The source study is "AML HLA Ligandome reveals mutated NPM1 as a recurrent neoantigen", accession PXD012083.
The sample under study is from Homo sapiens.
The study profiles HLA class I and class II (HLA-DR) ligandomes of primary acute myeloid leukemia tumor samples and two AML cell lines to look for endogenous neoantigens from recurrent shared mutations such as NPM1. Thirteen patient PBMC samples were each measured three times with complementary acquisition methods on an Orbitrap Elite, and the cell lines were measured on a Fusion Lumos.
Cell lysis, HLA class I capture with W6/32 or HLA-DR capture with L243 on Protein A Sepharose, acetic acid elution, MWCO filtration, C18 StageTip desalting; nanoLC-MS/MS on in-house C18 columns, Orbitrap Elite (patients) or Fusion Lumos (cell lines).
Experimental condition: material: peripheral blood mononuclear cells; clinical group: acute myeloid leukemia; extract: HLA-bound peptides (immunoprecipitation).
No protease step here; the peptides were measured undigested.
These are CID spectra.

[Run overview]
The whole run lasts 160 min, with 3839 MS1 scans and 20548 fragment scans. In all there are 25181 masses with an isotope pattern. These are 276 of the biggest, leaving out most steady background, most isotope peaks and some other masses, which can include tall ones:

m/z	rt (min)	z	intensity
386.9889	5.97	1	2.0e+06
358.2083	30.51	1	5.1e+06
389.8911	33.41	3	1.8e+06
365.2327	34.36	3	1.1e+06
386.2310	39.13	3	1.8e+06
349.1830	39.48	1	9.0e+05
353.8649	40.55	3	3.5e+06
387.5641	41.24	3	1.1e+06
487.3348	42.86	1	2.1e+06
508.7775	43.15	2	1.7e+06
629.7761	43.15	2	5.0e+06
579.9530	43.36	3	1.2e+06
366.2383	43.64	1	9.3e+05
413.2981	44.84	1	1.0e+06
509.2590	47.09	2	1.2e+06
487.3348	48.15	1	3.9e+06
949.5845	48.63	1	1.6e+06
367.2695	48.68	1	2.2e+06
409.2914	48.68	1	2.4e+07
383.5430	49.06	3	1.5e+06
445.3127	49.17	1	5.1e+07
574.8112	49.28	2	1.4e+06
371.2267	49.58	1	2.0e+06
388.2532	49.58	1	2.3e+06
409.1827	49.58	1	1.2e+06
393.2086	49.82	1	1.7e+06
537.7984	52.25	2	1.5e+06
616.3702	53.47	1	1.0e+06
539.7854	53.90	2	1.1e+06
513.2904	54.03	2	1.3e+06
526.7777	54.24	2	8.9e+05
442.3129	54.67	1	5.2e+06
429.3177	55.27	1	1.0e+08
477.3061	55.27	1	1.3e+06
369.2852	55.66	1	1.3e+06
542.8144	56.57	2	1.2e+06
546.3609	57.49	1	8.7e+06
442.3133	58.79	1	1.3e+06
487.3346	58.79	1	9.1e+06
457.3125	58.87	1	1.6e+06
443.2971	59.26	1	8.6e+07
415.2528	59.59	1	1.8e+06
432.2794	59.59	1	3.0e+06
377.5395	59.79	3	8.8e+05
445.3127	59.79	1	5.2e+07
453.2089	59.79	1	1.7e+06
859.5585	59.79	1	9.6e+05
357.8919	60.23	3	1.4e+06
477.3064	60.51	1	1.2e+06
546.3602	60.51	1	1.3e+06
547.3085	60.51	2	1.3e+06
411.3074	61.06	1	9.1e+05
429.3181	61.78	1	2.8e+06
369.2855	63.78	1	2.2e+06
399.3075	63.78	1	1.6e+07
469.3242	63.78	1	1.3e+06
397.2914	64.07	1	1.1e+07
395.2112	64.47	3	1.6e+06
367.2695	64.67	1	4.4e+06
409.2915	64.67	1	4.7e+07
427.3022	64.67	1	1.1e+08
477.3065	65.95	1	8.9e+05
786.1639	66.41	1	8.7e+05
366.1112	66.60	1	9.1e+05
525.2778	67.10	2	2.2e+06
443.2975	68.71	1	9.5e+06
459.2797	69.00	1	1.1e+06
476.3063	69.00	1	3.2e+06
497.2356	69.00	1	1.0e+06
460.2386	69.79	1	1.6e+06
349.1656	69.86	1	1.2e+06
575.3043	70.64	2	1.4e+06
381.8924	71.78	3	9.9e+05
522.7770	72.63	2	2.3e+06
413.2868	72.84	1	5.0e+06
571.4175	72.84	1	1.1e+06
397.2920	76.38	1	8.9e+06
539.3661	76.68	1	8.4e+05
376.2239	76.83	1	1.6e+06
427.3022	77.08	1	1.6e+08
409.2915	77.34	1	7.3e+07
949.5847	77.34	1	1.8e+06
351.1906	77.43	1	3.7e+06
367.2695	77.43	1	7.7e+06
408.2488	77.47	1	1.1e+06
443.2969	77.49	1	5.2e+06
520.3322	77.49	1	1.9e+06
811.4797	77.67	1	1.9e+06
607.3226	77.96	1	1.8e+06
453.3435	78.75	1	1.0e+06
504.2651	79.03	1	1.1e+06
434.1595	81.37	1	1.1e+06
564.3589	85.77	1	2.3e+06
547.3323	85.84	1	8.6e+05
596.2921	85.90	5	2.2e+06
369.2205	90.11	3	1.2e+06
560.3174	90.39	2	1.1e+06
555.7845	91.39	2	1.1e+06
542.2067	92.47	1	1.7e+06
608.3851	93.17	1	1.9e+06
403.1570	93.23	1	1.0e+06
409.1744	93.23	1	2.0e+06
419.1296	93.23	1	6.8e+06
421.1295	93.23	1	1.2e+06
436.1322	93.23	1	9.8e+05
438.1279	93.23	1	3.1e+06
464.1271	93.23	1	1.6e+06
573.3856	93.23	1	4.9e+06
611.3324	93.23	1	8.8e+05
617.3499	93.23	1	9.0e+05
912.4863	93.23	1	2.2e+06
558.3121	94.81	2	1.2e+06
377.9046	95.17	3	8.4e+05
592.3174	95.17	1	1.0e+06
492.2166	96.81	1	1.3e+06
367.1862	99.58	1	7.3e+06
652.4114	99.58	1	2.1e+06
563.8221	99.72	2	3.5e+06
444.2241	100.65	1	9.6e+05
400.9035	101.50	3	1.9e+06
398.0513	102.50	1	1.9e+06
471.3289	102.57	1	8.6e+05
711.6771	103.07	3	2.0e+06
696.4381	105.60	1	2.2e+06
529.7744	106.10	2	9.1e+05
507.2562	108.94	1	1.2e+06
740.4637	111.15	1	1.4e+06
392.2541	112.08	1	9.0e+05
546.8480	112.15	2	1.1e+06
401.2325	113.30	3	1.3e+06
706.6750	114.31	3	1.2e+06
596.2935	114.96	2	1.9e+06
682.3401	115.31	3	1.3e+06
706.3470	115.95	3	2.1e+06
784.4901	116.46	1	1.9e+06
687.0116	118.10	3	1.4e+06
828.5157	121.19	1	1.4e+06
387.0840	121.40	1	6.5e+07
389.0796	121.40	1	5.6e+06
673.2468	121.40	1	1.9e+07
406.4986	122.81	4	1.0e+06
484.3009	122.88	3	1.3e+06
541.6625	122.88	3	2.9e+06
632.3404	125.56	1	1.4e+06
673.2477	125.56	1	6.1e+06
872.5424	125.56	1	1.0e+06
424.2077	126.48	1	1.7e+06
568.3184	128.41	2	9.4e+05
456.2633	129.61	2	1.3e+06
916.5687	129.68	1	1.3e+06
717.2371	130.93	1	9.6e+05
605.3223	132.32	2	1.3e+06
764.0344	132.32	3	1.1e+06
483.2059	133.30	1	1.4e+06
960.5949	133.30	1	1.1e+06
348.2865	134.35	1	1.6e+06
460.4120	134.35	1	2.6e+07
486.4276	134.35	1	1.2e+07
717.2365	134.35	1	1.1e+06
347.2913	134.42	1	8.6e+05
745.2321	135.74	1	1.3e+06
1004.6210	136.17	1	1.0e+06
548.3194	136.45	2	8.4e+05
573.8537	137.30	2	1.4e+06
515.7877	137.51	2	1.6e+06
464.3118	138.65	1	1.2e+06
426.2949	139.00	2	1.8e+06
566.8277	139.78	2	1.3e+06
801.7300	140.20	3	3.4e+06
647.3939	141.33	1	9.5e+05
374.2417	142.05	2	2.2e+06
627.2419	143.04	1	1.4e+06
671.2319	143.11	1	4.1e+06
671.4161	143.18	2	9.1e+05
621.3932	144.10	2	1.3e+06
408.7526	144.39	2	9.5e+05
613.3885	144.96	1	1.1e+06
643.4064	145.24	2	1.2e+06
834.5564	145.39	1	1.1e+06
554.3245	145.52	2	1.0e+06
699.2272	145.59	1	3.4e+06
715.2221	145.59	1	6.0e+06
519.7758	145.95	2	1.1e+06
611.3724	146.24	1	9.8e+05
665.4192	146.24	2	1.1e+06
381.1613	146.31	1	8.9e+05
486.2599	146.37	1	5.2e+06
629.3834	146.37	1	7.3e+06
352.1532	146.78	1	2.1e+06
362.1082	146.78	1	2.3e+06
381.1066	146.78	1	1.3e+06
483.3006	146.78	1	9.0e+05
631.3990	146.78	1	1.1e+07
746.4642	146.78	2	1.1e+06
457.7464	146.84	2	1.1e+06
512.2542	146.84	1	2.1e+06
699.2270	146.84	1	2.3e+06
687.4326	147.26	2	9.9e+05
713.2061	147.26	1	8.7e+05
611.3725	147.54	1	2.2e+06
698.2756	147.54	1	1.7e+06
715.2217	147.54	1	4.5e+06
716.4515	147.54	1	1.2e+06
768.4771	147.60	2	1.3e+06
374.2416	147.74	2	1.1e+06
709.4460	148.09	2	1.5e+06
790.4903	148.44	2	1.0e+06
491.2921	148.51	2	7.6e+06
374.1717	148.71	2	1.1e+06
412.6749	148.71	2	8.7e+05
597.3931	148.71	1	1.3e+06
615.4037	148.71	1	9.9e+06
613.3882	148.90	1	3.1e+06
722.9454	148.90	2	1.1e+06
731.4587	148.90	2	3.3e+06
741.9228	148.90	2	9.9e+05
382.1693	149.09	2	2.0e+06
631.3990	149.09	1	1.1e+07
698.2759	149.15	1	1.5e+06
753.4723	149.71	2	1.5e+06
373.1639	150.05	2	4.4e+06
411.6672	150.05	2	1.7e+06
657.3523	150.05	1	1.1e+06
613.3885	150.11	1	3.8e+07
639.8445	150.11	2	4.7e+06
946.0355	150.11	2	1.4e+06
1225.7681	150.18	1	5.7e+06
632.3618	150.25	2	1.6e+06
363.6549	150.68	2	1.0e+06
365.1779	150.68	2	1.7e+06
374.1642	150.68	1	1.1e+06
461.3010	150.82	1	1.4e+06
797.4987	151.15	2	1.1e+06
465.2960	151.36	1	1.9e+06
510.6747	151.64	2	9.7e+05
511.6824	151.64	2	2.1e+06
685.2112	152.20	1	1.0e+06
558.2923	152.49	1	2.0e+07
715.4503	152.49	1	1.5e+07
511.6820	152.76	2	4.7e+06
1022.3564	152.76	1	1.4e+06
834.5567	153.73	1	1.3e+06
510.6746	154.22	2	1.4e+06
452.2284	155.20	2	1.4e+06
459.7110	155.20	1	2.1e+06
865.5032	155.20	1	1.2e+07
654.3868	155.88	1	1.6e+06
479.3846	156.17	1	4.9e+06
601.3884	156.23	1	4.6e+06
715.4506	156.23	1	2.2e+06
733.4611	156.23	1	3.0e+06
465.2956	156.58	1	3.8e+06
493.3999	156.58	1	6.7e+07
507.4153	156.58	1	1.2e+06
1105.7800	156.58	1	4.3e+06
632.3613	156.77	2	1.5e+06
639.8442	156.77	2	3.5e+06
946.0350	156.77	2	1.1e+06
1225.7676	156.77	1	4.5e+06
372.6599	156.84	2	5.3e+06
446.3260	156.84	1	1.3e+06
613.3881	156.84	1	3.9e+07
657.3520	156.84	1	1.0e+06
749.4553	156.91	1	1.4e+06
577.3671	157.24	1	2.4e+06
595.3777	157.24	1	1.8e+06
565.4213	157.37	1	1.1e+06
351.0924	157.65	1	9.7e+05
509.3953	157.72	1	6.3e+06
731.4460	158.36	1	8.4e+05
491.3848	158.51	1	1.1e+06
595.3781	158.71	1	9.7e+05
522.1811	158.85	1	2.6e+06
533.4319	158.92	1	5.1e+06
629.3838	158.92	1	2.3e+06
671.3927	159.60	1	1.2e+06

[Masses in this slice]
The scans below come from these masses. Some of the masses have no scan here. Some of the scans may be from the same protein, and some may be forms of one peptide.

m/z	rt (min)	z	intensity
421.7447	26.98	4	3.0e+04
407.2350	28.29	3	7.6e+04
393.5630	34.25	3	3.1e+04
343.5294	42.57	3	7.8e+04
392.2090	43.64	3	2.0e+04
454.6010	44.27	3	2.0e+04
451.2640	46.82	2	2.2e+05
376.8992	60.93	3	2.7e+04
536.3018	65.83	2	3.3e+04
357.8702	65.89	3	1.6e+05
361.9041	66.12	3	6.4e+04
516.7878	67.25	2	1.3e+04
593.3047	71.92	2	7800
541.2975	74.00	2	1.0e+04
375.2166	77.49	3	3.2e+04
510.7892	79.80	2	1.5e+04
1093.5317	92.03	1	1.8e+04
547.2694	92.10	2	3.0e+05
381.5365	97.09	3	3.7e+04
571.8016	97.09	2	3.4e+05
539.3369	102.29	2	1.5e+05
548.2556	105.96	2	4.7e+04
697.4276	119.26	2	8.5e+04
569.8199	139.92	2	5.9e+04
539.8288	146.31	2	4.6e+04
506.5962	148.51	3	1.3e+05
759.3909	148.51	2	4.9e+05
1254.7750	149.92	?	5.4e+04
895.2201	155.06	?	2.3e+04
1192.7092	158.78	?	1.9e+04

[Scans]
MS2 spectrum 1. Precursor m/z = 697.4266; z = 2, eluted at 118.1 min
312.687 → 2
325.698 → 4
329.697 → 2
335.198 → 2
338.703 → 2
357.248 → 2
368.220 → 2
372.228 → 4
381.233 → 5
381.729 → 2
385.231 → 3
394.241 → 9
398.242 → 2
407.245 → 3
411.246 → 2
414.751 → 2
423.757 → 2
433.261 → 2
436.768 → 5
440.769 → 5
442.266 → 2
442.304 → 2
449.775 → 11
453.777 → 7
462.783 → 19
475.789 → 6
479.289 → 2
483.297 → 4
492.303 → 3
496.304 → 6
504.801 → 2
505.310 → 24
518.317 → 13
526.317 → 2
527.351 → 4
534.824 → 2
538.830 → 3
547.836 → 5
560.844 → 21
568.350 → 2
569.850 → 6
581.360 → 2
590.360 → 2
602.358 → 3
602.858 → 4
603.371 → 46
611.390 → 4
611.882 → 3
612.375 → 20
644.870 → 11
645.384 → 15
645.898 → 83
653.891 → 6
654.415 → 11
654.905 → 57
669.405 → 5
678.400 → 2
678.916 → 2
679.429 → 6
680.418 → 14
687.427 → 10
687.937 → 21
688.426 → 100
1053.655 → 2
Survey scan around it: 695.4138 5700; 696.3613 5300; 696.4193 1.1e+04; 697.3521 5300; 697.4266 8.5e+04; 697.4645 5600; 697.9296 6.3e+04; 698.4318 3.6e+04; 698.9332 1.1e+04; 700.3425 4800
Matched peaks: nothing assigned
Matches: unknown

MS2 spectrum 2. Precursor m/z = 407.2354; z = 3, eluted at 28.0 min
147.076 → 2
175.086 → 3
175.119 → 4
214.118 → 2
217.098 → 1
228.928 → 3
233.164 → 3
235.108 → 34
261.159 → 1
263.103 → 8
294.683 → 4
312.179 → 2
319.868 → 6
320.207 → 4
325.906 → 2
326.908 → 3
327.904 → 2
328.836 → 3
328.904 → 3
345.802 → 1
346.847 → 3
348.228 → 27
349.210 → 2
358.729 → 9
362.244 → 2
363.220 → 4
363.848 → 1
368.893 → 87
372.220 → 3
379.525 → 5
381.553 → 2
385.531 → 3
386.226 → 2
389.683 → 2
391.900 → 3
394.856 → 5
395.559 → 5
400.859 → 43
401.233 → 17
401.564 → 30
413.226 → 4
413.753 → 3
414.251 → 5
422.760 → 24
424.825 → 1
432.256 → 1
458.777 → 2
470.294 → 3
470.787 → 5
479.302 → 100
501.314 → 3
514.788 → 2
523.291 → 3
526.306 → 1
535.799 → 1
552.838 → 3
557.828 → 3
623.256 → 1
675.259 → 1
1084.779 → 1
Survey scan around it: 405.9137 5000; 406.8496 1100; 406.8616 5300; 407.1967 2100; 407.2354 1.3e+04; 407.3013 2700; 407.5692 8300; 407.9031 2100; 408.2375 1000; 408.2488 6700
Matched peaks: 175.119 y1 | 432.256 y3 | 294.683 y4 2+ | 358.729 y5 2+ | 422.760 y6 2+ | 479.302 y7 2+ | 319.868 y7 3+ | 552.838 y8 2+ | 368.893 y8 3+ | 263.103 b2 | 458.777 b7 2+ | 523.291 b8 2+ | 414.251 y3-H2O | 413.753 y6-H2O 2+ | 470.294 y7-H2O 2+ | 470.787 y7-NH3 2+ | 235.108 a2 | 401.233 precursor-H2O 3+ | 401.564 precursor-NH3 3+ | 233.164 int. FL-CO | 261.159 int. FL
Matches:
- DFLQKRKER (0.99)

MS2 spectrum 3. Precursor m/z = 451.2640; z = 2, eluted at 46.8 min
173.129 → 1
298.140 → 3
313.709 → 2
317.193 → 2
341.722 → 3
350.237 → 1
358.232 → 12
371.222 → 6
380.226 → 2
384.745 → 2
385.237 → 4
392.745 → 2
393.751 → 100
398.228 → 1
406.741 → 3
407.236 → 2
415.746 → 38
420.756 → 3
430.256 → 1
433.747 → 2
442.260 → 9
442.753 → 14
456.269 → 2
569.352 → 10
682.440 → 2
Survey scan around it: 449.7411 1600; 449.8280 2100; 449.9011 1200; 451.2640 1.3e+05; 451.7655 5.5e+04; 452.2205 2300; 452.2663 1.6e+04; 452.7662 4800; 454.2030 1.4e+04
Matched peaks: 317.193 y3 | 350.237 y6 2+ | 393.751 y7 2+ | 371.222 b6 2+ | 406.741 b7 2+ | 456.269 y4-NH3 | 569.352 y5-NH3 | 682.440 y6-NH3 | 341.722 y6-NH3 2+ | 384.745 y7-H2O 2+ | 385.237 y7-NH3 2+ | 298.140 b3-H2O | 398.228 b7-NH3 2+ | 442.260 precursor-H2O 2+ | 442.753 precursor-NH3 2+
Matches:
- DSLLRRAA (0.99)

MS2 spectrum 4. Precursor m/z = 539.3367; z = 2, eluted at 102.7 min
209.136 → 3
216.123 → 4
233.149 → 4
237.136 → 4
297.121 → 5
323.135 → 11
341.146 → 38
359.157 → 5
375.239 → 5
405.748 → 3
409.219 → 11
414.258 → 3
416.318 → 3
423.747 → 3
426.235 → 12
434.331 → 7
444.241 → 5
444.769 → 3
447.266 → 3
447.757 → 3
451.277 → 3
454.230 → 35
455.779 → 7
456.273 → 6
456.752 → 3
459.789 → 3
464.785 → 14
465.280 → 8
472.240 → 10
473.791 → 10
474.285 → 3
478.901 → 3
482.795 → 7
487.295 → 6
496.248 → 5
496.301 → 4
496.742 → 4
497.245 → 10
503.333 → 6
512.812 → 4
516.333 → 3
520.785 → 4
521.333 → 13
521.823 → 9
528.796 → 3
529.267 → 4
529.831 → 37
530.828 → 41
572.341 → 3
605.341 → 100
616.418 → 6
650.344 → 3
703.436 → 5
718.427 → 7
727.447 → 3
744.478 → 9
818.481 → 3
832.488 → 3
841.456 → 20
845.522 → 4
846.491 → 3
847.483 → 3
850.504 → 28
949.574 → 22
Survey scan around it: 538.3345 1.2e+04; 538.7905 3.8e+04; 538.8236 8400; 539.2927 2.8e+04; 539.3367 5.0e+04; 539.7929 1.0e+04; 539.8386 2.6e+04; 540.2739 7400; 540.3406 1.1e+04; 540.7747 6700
Matched peaks: 233.149 y2 | 703.436 y6 | 850.504 y7 | 949.574 y8 | 375.239 b3 | 503.333 b4 | 616.418 b5 | 744.478 b6 | 845.522 b7 | 473.791 b8 2+ | 444.241 y4-H2O | 832.488 y7-H2O | 727.447 b6-NH3 | 414.258 b7-H2O 2+ | 464.785 b8-H2O 2+ | 465.280 b8-NH3 2+ | 530.828 precursor-NH3 2+
Matches:
- KVFKLQTTL (0.99)
Looks chimeric with: ETQLPVSFR (2+, m/z 538.79): 359.157 b3 | 409.219 y3 | 472.240 b4 | 605.341 y5 | 718.427 y6

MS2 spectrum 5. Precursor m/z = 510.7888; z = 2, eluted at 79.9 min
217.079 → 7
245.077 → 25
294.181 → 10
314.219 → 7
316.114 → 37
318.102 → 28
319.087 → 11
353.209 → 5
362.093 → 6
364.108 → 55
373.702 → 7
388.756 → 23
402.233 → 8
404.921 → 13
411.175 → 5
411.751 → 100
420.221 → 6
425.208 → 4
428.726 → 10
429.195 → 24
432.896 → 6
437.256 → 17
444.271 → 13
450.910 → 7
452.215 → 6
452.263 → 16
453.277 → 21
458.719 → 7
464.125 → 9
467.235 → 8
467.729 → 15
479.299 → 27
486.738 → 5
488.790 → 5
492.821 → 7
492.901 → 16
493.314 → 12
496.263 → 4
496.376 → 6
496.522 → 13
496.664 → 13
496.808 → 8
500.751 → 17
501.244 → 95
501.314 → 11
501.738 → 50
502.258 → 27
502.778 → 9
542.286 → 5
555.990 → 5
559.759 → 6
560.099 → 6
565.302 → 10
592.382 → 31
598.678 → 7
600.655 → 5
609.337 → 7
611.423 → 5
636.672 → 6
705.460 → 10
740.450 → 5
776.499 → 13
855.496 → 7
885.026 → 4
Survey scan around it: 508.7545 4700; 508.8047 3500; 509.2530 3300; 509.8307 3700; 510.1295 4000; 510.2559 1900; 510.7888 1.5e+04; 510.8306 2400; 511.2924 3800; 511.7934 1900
Matched peaks: 294.181 y2 | 479.299 y4 | 592.382 y5 | 705.460 y6 | 776.499 y7 | 388.756 y7 2+ | 453.277 y8 2+ | 245.077 b2 | 316.114 b3 | 429.195 b4 | 542.286 b5 | 855.496 b8 | 444.271 y8-H2O 2+ | 217.079 a2 | 314.219 int. GKK
Matches:
- DEALIGKKF (0.99)

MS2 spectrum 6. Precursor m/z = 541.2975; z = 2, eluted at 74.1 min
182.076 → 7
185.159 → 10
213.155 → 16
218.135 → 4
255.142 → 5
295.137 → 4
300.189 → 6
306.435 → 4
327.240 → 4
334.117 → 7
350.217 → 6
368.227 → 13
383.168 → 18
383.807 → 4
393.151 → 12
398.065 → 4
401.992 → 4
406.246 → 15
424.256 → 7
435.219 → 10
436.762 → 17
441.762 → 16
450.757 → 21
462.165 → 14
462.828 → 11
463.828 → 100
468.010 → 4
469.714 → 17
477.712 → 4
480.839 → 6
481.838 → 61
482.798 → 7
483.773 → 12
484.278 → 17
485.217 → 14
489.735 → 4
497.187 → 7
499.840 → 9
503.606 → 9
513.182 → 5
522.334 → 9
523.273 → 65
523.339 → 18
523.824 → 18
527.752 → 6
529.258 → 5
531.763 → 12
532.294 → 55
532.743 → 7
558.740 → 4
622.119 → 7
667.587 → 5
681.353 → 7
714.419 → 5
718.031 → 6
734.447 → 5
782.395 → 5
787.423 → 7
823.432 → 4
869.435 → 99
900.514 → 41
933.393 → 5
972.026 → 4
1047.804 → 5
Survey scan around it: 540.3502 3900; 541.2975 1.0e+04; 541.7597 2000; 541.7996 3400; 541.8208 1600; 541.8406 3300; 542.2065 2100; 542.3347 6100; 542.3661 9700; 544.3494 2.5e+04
Matched peaks: 681.353 y5 | 782.395 y6 | 869.435 y7 | 435.219 y7 2+ | 213.155 b2 | 300.189 b3 | 787.423 b7 | 900.514 b8 | 450.757 b8 2+ | 484.278 b5-H2O | 532.294 precursor-H2O 2+
Matches:
- IVSTTRELY (0.90)

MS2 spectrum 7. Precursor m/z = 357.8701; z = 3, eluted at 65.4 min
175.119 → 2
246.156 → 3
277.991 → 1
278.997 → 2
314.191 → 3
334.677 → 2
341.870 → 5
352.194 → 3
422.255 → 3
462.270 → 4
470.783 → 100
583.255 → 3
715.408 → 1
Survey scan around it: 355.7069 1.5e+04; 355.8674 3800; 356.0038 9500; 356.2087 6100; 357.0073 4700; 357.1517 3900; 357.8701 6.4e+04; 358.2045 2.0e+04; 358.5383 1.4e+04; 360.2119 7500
Matched peaks: 175.119 y1 | 246.156 y2 | 715.408 y6 | 422.255 y7 2+ | 470.783 y8 2+ | 314.191 y8 3+ | 462.270 y8-NH3 2+ | 352.194 precursor-NH3 3+
Matches:
- MPKDIQLAR (0.99)

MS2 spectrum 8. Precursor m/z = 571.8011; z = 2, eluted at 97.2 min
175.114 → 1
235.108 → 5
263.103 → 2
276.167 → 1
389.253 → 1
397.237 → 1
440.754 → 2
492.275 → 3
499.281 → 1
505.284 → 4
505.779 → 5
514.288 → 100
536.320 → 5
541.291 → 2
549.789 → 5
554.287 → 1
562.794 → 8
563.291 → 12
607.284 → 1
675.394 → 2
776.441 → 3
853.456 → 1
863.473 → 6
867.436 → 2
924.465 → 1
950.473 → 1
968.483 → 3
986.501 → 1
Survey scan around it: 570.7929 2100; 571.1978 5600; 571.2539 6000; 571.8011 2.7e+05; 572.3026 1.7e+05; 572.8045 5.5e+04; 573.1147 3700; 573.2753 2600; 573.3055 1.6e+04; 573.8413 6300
Matched peaks: 276.167 y2 | 389.253 y3 | 536.320 y4 | 397.237 y6 2+ | 440.754 y7 2+ | 514.288 y8 2+ | 263.103 b2 | 607.284 b5 | 867.436 b7 | 968.483 b8 | 675.394 y5-NH3 | 776.441 y6-NH3 | 863.473 y7-NH3 | 505.284 y8-H2O 2+ | 505.779 y8-NH3 2+ | 950.473 b8-H2O | 235.108 a2 | 562.794 precursor-H2O 2+ | 563.291 precursor-NH3 2+
Matches:
- DFSTRFITR (0.99)

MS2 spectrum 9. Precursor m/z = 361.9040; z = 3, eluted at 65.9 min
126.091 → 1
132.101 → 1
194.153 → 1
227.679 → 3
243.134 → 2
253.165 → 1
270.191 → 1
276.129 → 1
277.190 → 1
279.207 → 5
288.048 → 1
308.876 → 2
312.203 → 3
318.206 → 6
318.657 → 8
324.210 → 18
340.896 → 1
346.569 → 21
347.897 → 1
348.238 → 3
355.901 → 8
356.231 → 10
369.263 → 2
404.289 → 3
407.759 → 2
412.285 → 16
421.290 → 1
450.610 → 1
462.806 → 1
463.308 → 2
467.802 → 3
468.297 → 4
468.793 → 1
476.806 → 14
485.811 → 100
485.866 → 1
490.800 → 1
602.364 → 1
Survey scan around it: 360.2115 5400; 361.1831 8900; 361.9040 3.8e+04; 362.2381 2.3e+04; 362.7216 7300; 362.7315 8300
Matched peaks: 132.101 y1 | 602.364 y5 | 407.759 y7 2+ | 485.811 y8 2+ | 324.210 y8 3+ | 270.191 b2 | 369.263 b3 | 348.238 b6 2+ | 412.285 b7 2+ | 476.806 b8 2+ | 243.134 y2-H2O | 253.165 b2-NH3 | 467.802 b8-H2O 2+ | 468.297 b8-NH3 2+ | 355.901 precursor-H2O 3+ | 356.231 precursor-NH3 3+
Matches:
- IRVLGRKEL (0.99)

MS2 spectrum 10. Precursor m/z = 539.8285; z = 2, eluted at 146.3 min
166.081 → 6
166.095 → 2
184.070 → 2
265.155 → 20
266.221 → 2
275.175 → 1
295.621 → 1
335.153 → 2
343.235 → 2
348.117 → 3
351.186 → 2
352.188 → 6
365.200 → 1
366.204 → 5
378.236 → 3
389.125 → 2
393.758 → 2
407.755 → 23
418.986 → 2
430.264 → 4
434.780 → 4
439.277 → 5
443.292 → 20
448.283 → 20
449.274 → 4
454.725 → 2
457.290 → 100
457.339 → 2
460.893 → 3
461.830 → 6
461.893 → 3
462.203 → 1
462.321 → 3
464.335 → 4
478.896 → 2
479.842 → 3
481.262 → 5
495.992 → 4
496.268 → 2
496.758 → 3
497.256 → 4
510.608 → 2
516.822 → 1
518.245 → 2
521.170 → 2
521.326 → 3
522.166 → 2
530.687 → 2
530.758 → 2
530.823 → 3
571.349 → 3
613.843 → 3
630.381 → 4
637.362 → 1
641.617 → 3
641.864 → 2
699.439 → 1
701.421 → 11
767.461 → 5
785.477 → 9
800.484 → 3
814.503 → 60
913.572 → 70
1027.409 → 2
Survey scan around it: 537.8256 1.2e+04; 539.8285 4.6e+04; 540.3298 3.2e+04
Matched peaks: 265.155 y2 | 378.236 y3 | 449.274 y4 | 343.235 b3 | 430.264 b4 | 630.381 b6 | 701.421 b7 | 814.503 b8 | 407.755 b8 2+ | 913.572 b9 | 457.290 b9 2+ | 448.283 b9-H2O 2+ | 530.823 precursor-H2O 2+
Matches:
- KTLSSLALVF (0.99)

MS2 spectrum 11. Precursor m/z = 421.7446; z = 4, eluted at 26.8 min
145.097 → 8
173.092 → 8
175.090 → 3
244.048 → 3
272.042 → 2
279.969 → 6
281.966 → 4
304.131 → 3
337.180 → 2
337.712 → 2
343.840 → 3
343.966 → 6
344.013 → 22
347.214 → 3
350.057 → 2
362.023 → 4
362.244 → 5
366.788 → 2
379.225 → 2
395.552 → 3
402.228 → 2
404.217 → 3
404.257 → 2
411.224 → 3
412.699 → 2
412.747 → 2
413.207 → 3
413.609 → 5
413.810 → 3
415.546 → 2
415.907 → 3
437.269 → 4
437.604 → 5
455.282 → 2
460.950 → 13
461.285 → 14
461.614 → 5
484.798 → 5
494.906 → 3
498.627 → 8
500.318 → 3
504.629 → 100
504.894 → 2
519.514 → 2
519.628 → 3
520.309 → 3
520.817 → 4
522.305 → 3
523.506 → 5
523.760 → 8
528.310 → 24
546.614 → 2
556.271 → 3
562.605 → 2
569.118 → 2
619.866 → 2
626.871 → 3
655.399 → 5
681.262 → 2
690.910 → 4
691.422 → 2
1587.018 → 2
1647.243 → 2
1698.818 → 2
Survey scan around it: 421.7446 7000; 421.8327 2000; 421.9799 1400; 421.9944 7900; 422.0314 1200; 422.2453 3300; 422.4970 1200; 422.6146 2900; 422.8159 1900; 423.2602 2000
Matched peaks: 500.318 y4 | 484.798 y9 2+ | 520.309 y10 2+ | 347.214 y10 3+ | 655.399 y13 2+ | 437.269 y13 3+ | 690.910 y14 2+ | 460.950 y14 3+ | 504.629 y15 3+ | 528.310 y16 3+ | 173.092 b2 | 304.131 b3 | 395.552 b13 3+ | 145.097 a2 | 437.604 y13 3+ M+1 | 461.285 y14 3+ M+1
Matches:
- TAMAAAKAPTKAAPKQK (0.90)

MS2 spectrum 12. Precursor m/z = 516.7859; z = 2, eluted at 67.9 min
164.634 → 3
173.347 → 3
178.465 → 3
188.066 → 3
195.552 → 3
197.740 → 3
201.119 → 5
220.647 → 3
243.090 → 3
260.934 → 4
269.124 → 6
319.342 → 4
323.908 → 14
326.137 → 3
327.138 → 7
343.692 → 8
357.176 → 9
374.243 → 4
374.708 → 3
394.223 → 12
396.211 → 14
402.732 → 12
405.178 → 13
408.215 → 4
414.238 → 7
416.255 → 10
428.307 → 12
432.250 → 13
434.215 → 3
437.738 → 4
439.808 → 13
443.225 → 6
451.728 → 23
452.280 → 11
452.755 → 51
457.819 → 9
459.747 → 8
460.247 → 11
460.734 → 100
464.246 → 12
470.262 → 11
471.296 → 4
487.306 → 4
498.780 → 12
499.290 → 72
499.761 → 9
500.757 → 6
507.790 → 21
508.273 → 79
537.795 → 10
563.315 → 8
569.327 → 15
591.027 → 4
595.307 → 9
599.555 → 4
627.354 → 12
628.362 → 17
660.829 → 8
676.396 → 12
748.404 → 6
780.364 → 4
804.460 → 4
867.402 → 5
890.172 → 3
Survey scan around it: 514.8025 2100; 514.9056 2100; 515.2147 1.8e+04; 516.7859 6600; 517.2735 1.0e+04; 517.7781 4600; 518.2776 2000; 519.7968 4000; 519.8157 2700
Matched peaks: 464.246 y4 | 563.315 y5 | 676.396 y6 | 804.460 y7 | 402.732 y7 2+ | 357.176 b3 | 470.262 b4 | 569.327 b5 | 394.223 y7-NH3 2+ | 507.790 precursor-H2O 2+ | 508.273 precursor-NH3 2+
Matches:
- DIQIVSTTR (0.75)

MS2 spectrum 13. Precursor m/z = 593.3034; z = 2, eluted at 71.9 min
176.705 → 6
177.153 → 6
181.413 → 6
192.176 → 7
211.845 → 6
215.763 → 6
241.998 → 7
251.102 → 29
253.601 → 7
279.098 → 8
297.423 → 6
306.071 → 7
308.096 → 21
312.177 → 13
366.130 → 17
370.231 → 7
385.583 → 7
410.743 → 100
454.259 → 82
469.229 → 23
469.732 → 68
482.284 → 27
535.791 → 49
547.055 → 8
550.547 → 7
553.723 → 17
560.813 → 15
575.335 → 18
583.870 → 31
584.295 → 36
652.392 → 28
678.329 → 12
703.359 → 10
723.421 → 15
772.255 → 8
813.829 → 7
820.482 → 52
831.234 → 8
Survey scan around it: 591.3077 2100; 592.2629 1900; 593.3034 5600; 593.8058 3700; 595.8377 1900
Matched peaks: 312.177 y2 | 482.284 y4 | 652.392 y6 | 723.421 y7 | 820.482 y8 | 410.743 y8 2+ | 454.259 y9 2+ | 535.791 y10 2+ | 279.098 b2 | 366.130 b3 | 251.102 a2 | 584.295 precursor-H2O 2+
Matches:
- DYSPAGLAVHR (0.99)

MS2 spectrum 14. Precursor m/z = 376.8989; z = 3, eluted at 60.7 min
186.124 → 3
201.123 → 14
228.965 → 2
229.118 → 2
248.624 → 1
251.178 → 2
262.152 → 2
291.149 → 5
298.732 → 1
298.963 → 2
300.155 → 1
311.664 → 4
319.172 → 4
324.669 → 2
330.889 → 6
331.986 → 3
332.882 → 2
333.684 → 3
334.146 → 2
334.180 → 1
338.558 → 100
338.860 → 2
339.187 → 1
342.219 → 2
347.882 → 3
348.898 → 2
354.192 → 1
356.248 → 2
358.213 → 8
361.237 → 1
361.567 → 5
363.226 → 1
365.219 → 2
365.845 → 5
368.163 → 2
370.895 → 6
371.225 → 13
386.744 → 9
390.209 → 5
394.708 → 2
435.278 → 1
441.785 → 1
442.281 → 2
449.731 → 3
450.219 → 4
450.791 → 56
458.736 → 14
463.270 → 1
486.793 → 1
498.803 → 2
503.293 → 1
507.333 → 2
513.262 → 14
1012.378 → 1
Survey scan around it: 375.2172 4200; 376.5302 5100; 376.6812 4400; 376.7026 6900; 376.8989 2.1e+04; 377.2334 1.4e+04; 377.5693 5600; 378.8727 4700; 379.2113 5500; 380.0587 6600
Matched peaks: 262.152 y2 | 390.209 y3 | 503.293 y4 | 386.744 y6 2+ | 450.791 y7 2+ | 507.333 y8 2+ | 338.558 y8 3+ | 229.118 b2 | 441.785 y7-H2O 2+ | 442.281 y7-NH3 2+ | 361.237 b6-H2O 2+ | 201.123 a2 | 370.895 precursor-H2O 3+ | 371.225 precursor-NH3 3+
Matches:
- DIKRIIQSR (0.99)

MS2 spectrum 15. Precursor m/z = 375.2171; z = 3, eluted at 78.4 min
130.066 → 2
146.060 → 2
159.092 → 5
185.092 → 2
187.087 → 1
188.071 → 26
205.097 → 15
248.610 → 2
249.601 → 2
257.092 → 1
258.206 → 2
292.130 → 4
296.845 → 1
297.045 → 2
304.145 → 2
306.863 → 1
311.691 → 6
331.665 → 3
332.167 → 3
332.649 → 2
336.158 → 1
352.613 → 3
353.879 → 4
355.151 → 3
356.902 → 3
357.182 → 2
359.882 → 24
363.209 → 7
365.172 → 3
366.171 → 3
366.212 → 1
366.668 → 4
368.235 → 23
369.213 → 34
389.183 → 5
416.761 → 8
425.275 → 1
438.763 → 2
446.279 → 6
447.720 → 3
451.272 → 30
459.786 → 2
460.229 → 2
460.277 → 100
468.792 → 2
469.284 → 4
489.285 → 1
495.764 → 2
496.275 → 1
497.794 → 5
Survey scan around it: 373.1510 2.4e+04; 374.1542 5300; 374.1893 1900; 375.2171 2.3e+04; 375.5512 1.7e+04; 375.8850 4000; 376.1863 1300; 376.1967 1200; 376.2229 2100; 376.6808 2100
Matched peaks: 205.097 y1 | 292.130 y2 | 389.183 y3 | 311.691 b5 2+ | 368.235 b6 2+ | 416.761 b7 2+ | 460.277 b8 2+ | 187.087 y1-H2O | 451.272 b8-H2O 2+ | 369.213 precursor-H2O 3+ | 185.092 int. PS | 159.092 imm. W
Matches:
- RVKTHLPSW (0.99)

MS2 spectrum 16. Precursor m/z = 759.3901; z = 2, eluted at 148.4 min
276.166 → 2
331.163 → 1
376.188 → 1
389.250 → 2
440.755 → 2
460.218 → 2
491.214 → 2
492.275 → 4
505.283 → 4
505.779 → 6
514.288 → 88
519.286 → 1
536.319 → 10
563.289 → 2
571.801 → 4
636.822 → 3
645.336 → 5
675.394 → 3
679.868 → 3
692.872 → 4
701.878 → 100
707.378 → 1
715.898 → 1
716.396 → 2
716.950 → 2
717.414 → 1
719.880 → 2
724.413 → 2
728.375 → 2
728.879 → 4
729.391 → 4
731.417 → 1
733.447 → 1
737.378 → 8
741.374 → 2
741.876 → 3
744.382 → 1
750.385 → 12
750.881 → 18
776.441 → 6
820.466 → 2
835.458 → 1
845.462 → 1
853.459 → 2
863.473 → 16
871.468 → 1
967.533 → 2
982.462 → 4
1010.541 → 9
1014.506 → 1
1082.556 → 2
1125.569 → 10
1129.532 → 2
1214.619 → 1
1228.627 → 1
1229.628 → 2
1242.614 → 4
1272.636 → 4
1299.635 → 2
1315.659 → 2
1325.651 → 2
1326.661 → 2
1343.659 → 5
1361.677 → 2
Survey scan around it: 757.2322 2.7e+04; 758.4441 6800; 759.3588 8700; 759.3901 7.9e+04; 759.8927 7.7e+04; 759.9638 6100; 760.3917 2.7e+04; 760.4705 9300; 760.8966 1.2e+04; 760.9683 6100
Compared with scan 8, the neutral mass is about 375.18 Da heavier. Shared peaks include that scan's y2, y3, y4, y7 2+ and y8 2+. Shifted by that mass: scan 8's b5 to 982.462 (b8 here), b7 to 1242.614 (b10 here), b8 to 1343.659 (b11 here).
Matched peaks: 276.166 y2 | 389.250 y3 | 536.319 y4 | 440.755 y7 2+ | 514.288 y8 2+ | 571.801 y9 2+ | 645.336 y10 2+ | 701.878 y11 2+ | 376.188 b3 | 491.214 b4 | 982.462 b8 | 1129.532 b9 | 1242.614 b10 | 1343.659 b11 | 675.394 y5-NH3 | 776.441 y6-NH3 | 863.473 y7-NH3 | 1010.541 y8-NH3 | 505.283 y8-H2O 2+ | 505.779 y8-NH3 2+ | 1125.569 y9-NH3 | 563.289 y9-NH3 2+ | 1272.636 y10-NH3 | 636.822 y10-NH3 2+ | 692.872 y11-H2O 2+ | 1325.651 b11-H2O | 1214.619 a10 | 750.385 precursor-H2O 2+ | 750.881 precursor-NH3 2+ | 1326.661 b11-H2O M+1
Matches:
- DLFDFSTRFITR (0.99)

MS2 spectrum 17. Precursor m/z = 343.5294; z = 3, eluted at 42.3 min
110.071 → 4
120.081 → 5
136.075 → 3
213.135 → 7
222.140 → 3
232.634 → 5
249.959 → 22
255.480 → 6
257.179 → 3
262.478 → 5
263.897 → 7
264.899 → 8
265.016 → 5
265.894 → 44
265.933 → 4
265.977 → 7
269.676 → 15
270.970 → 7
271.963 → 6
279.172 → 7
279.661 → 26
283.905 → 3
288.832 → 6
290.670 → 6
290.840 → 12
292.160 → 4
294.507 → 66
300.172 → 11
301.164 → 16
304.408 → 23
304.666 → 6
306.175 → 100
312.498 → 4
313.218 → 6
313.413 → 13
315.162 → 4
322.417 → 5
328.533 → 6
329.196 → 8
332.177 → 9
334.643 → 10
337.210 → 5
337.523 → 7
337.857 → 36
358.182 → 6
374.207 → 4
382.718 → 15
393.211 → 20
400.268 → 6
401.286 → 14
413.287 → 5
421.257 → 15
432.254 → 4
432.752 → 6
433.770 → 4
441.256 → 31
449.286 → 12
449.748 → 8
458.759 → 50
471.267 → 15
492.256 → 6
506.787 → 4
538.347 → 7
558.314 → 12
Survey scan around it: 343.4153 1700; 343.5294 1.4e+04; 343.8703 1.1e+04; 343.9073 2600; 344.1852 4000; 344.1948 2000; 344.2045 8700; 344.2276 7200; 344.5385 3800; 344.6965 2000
Matched peaks: 421.257 y3 | 558.314 y4 | 279.661 y4 2+ | 358.182 b3 | 471.267 b4 | 304.666 b5 2+ | 382.718 b6 2+ | 432.254 b7 2+ | 374.207 b6-NH3 2+ | 337.523 precursor-H2O 3+ | 337.857 precursor-NH3 3+ | 110.071 imm. H | 120.081 imm. F
Matches:
- NRSIHRVF (0.99)

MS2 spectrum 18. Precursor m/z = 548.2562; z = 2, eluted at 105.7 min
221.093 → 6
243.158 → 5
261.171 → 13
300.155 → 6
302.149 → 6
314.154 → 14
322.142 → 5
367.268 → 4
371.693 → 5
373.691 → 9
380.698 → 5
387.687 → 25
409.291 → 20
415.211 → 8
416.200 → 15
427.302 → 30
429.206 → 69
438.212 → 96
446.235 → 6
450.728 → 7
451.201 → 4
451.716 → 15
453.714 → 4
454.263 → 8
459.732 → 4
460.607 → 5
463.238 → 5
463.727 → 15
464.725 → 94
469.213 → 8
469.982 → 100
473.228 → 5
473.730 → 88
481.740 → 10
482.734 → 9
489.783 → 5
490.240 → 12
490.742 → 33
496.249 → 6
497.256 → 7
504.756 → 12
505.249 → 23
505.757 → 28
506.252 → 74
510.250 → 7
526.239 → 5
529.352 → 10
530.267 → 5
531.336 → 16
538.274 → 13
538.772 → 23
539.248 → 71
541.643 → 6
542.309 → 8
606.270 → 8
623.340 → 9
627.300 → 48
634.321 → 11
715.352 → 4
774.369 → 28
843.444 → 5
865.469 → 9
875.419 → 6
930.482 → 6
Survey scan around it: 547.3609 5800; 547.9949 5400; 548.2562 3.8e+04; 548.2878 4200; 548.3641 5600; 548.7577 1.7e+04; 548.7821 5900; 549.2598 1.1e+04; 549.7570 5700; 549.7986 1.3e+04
Matched peaks: 221.093 y2 | 322.142 y3 | 469.213 y4 | 606.270 y5 | 490.742 y8 2+ | 490.240 b4 | 627.300 b5 | 314.154 b5 2+ | 774.369 b6 | 387.687 b6 2+ | 875.419 b7 | 438.212 b7 2+ | 473.730 b8 2+ | 451.201 y4-H2O | 481.740 y8-H2O 2+ | 429.206 b7-H2O 2+ | 464.725 b8-H2O 2+ | 539.248 precursor-H2O 2+
Matches:
- DRAFHFTAM (0.99)

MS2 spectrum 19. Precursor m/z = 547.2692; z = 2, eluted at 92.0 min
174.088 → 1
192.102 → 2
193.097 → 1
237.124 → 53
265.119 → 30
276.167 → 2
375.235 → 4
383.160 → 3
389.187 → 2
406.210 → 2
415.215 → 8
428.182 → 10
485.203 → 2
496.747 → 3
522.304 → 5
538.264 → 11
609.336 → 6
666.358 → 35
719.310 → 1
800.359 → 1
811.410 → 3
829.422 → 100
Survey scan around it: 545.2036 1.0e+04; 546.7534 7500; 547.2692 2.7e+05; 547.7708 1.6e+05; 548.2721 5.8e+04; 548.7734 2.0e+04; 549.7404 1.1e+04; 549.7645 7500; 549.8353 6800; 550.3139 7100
Matched peaks: 276.167 y2 | 375.235 y3 | 522.304 y4 | 609.336 y5 | 666.358 y6 | 829.422 y7 | 415.215 y7 2+ | 496.747 y8 2+ | 265.119 b2 | 428.182 b3 | 485.203 b4 | 719.310 b6 | 811.410 y7-H2O | 406.210 y7-H2O 2+ | 800.359 b7-H2O | 237.124 a2 | 538.264 precursor-H2O 2+
Matches:
- TYYGSFVTR (0.99)

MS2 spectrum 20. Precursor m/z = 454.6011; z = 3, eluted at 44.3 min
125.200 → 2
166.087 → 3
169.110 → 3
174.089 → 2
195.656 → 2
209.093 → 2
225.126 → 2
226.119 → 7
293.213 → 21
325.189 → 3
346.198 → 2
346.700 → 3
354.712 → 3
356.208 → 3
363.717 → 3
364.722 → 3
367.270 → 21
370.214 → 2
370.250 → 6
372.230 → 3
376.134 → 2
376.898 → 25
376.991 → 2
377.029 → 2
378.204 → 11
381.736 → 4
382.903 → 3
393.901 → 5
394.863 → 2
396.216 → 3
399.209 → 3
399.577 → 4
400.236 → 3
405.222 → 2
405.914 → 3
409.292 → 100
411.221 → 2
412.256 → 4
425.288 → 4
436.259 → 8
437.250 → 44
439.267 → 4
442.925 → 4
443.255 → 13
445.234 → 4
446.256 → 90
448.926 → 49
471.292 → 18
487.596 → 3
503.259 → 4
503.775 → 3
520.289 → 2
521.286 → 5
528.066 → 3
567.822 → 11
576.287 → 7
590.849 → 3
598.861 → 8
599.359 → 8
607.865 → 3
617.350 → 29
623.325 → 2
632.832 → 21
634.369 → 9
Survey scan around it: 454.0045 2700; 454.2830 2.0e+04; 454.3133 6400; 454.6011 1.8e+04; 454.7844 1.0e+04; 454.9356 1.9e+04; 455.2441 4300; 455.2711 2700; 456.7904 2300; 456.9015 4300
Matched peaks: 166.087 y1 | 521.286 y4 | 634.369 y5 | 381.736 y6 2+ | 446.256 y7 2+ | 503.775 y8 2+ | 567.822 y9 2+ | 617.350 y10 2+ | 471.292 b4 | 364.722 b6 2+ | 598.861 b10 2+ | 437.250 y7-H2O 2+ | 356.208 b6-NH3 2+ | 412.256 b7-H2O 2+ | 448.926 precursor-NH3 3+ | 599.359 b10 2+ M+1
Matches:
- KVKDEKIRQAF (0.99)

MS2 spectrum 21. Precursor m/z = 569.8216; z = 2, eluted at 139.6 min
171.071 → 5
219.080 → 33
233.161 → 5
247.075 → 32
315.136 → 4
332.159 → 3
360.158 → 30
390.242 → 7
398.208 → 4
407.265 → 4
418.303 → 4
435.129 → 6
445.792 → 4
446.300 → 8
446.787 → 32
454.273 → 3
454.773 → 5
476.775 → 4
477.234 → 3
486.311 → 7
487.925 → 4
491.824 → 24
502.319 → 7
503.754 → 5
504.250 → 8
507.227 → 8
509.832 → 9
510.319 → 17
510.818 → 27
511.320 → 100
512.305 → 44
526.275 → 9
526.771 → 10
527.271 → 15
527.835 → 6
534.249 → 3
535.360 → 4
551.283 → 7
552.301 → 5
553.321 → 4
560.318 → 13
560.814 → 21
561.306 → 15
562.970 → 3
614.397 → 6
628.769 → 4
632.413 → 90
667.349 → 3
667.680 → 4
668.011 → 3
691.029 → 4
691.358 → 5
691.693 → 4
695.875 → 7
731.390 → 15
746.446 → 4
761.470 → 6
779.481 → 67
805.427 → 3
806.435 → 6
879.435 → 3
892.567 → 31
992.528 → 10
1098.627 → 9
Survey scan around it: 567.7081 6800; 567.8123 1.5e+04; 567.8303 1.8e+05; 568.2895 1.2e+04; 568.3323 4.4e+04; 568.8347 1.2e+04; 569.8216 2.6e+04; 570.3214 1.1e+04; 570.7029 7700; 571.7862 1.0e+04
Matched peaks: 407.265 y3 | 535.360 y4 | 632.413 y5 | 779.481 y6 | 390.242 y6 2+ | 892.567 y7 | 446.787 y7 2+ | 512.305 y8 2+ | 247.075 b2 | 360.158 b3 | 507.227 b4 | 879.435 b7 | 992.528 b8 | 219.080 a2 | 332.159 a3 | 560.814 precursor-H2O 2+ | 561.306 precursor-NH3 2+ | 486.311 int. LFPK
Matches:
- DMLFPKFLK (0.99)

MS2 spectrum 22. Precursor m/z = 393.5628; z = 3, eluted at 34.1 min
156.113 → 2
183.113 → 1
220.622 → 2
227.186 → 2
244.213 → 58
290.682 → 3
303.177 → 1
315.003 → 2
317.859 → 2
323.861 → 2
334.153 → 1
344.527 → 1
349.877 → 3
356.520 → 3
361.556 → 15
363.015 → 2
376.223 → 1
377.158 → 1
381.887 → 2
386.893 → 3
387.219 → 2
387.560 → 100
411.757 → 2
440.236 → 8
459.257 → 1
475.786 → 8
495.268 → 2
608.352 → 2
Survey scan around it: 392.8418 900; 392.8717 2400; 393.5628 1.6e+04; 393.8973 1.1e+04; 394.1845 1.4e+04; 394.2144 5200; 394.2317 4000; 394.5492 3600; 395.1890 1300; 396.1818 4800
Matched peaks: 303.177 y2 | 440.236 y3 | 220.622 y3 2+ | 411.757 y6 2+ | 475.786 y7 2+ | 495.268 b4-H2O | 608.352 b5-H2O | 387.560 precursor-H2O 3+
Matches:
- EVQRILHQR (0.99)

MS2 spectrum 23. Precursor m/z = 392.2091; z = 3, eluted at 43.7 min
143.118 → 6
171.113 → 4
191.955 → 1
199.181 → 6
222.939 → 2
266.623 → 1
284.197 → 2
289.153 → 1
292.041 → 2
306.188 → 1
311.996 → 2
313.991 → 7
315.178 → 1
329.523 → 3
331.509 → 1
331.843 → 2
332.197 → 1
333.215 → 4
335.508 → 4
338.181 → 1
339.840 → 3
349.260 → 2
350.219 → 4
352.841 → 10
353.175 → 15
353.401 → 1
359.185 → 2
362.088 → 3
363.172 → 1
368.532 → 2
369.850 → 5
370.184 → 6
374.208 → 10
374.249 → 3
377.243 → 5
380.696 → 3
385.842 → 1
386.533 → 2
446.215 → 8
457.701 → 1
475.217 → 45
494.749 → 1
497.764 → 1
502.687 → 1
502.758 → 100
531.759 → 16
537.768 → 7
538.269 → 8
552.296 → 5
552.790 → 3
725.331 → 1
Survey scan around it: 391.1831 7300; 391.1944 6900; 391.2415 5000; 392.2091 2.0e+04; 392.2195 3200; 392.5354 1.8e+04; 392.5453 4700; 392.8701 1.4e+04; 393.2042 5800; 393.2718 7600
Matched peaks: 338.181 y2 | 380.696 y5 2+ | 446.215 y6 2+ | 502.758 y7 2+ | 335.508 y7 3+ | 368.532 y8 3+ | 171.113 b2 | 284.197 b3 | 552.296 b5 | 143.118 a2 | 386.533 precursor-NH3 3+
Matches:
- AVLMHRERY (0.98)

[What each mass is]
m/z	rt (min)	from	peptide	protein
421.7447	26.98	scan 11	TAMAAAKAPTKAAPKQK	RPL24
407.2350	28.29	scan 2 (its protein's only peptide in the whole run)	DFLQKRKER	SUPT20H (rests on one peptide)
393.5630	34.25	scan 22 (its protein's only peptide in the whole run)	EVQRILHQR	GLG1 (rests on one peptide)
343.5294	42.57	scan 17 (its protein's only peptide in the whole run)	NRSIHRVF	PNPLA6 (rests on one peptide)
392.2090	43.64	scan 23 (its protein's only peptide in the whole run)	AVLMHRERY	TTC19 (rests on one peptide)
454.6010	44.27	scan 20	KVKDEKIRQAF	SMC4
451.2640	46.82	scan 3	DSLLRRAA	TOP2B
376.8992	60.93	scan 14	DIKRIIQSR	SMC1A
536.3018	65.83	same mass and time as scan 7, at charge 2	MPKDIQLAR	H3C1 (or a close relative)
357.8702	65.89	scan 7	MPKDIQLAR	H3C1 (or a close relative)
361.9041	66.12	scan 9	IRVLGRKEL	FTSJ3
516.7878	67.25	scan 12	DIQIVSTTR (uncertain)	NUP210, if the peptide is right
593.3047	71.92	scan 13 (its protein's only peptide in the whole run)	DYSPAGLAVHR	HECA (rests on one peptide)
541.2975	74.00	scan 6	IVSTTRELY	NUP210
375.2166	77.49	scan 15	RVKTHLPSW	ZNF22
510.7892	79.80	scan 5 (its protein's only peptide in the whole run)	DEALIGKKF	CHD2 (rests on one peptide)
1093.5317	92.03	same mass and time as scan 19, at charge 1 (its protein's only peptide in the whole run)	TYYGSFVTR	EIF3H (rests on one peptide)
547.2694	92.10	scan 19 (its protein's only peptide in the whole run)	TYYGSFVTR	EIF3H (rests on one peptide)
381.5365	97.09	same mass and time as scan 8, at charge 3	DFSTRFITR	WDR18
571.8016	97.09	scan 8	DFSTRFITR	WDR18
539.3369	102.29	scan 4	KVFKLQTTL	TOP2B
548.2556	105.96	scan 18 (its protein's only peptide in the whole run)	DRAFHFTAM	SNAPC1 (rests on one peptide)
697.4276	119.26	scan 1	unlabelled	-
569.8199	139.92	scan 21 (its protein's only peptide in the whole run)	DMLFPKFLK	RUSF1 (rests on one peptide)
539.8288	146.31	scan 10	KTLSSLALVF	SMC4
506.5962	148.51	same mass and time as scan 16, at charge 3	DLFDFSTRFITR	WDR18
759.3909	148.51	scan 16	DLFDFSTRFITR	WDR18
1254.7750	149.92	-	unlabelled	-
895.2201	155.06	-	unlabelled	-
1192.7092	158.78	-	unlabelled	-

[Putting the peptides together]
- Scans 3 and 4: 2 peptides of DNA topoisomerase 2-beta (TOP2B, Q02880). These scans cover residues 1008-1016 and 1357-1364 of its 1626 residues.
- Scans 8 and 16: 2 peptides of WD repeat-containing protein 18 (WDR18, Q9BV38). These scans cover residues 418-429 of its 432 residues.
- Scans 10 and 20: 2 peptides of Structural maintenance of chromosomes protein 4 (SMC4, Q9NTJ3). These scans cover residues 698-708 and 1196-1205 of its 1288 residues.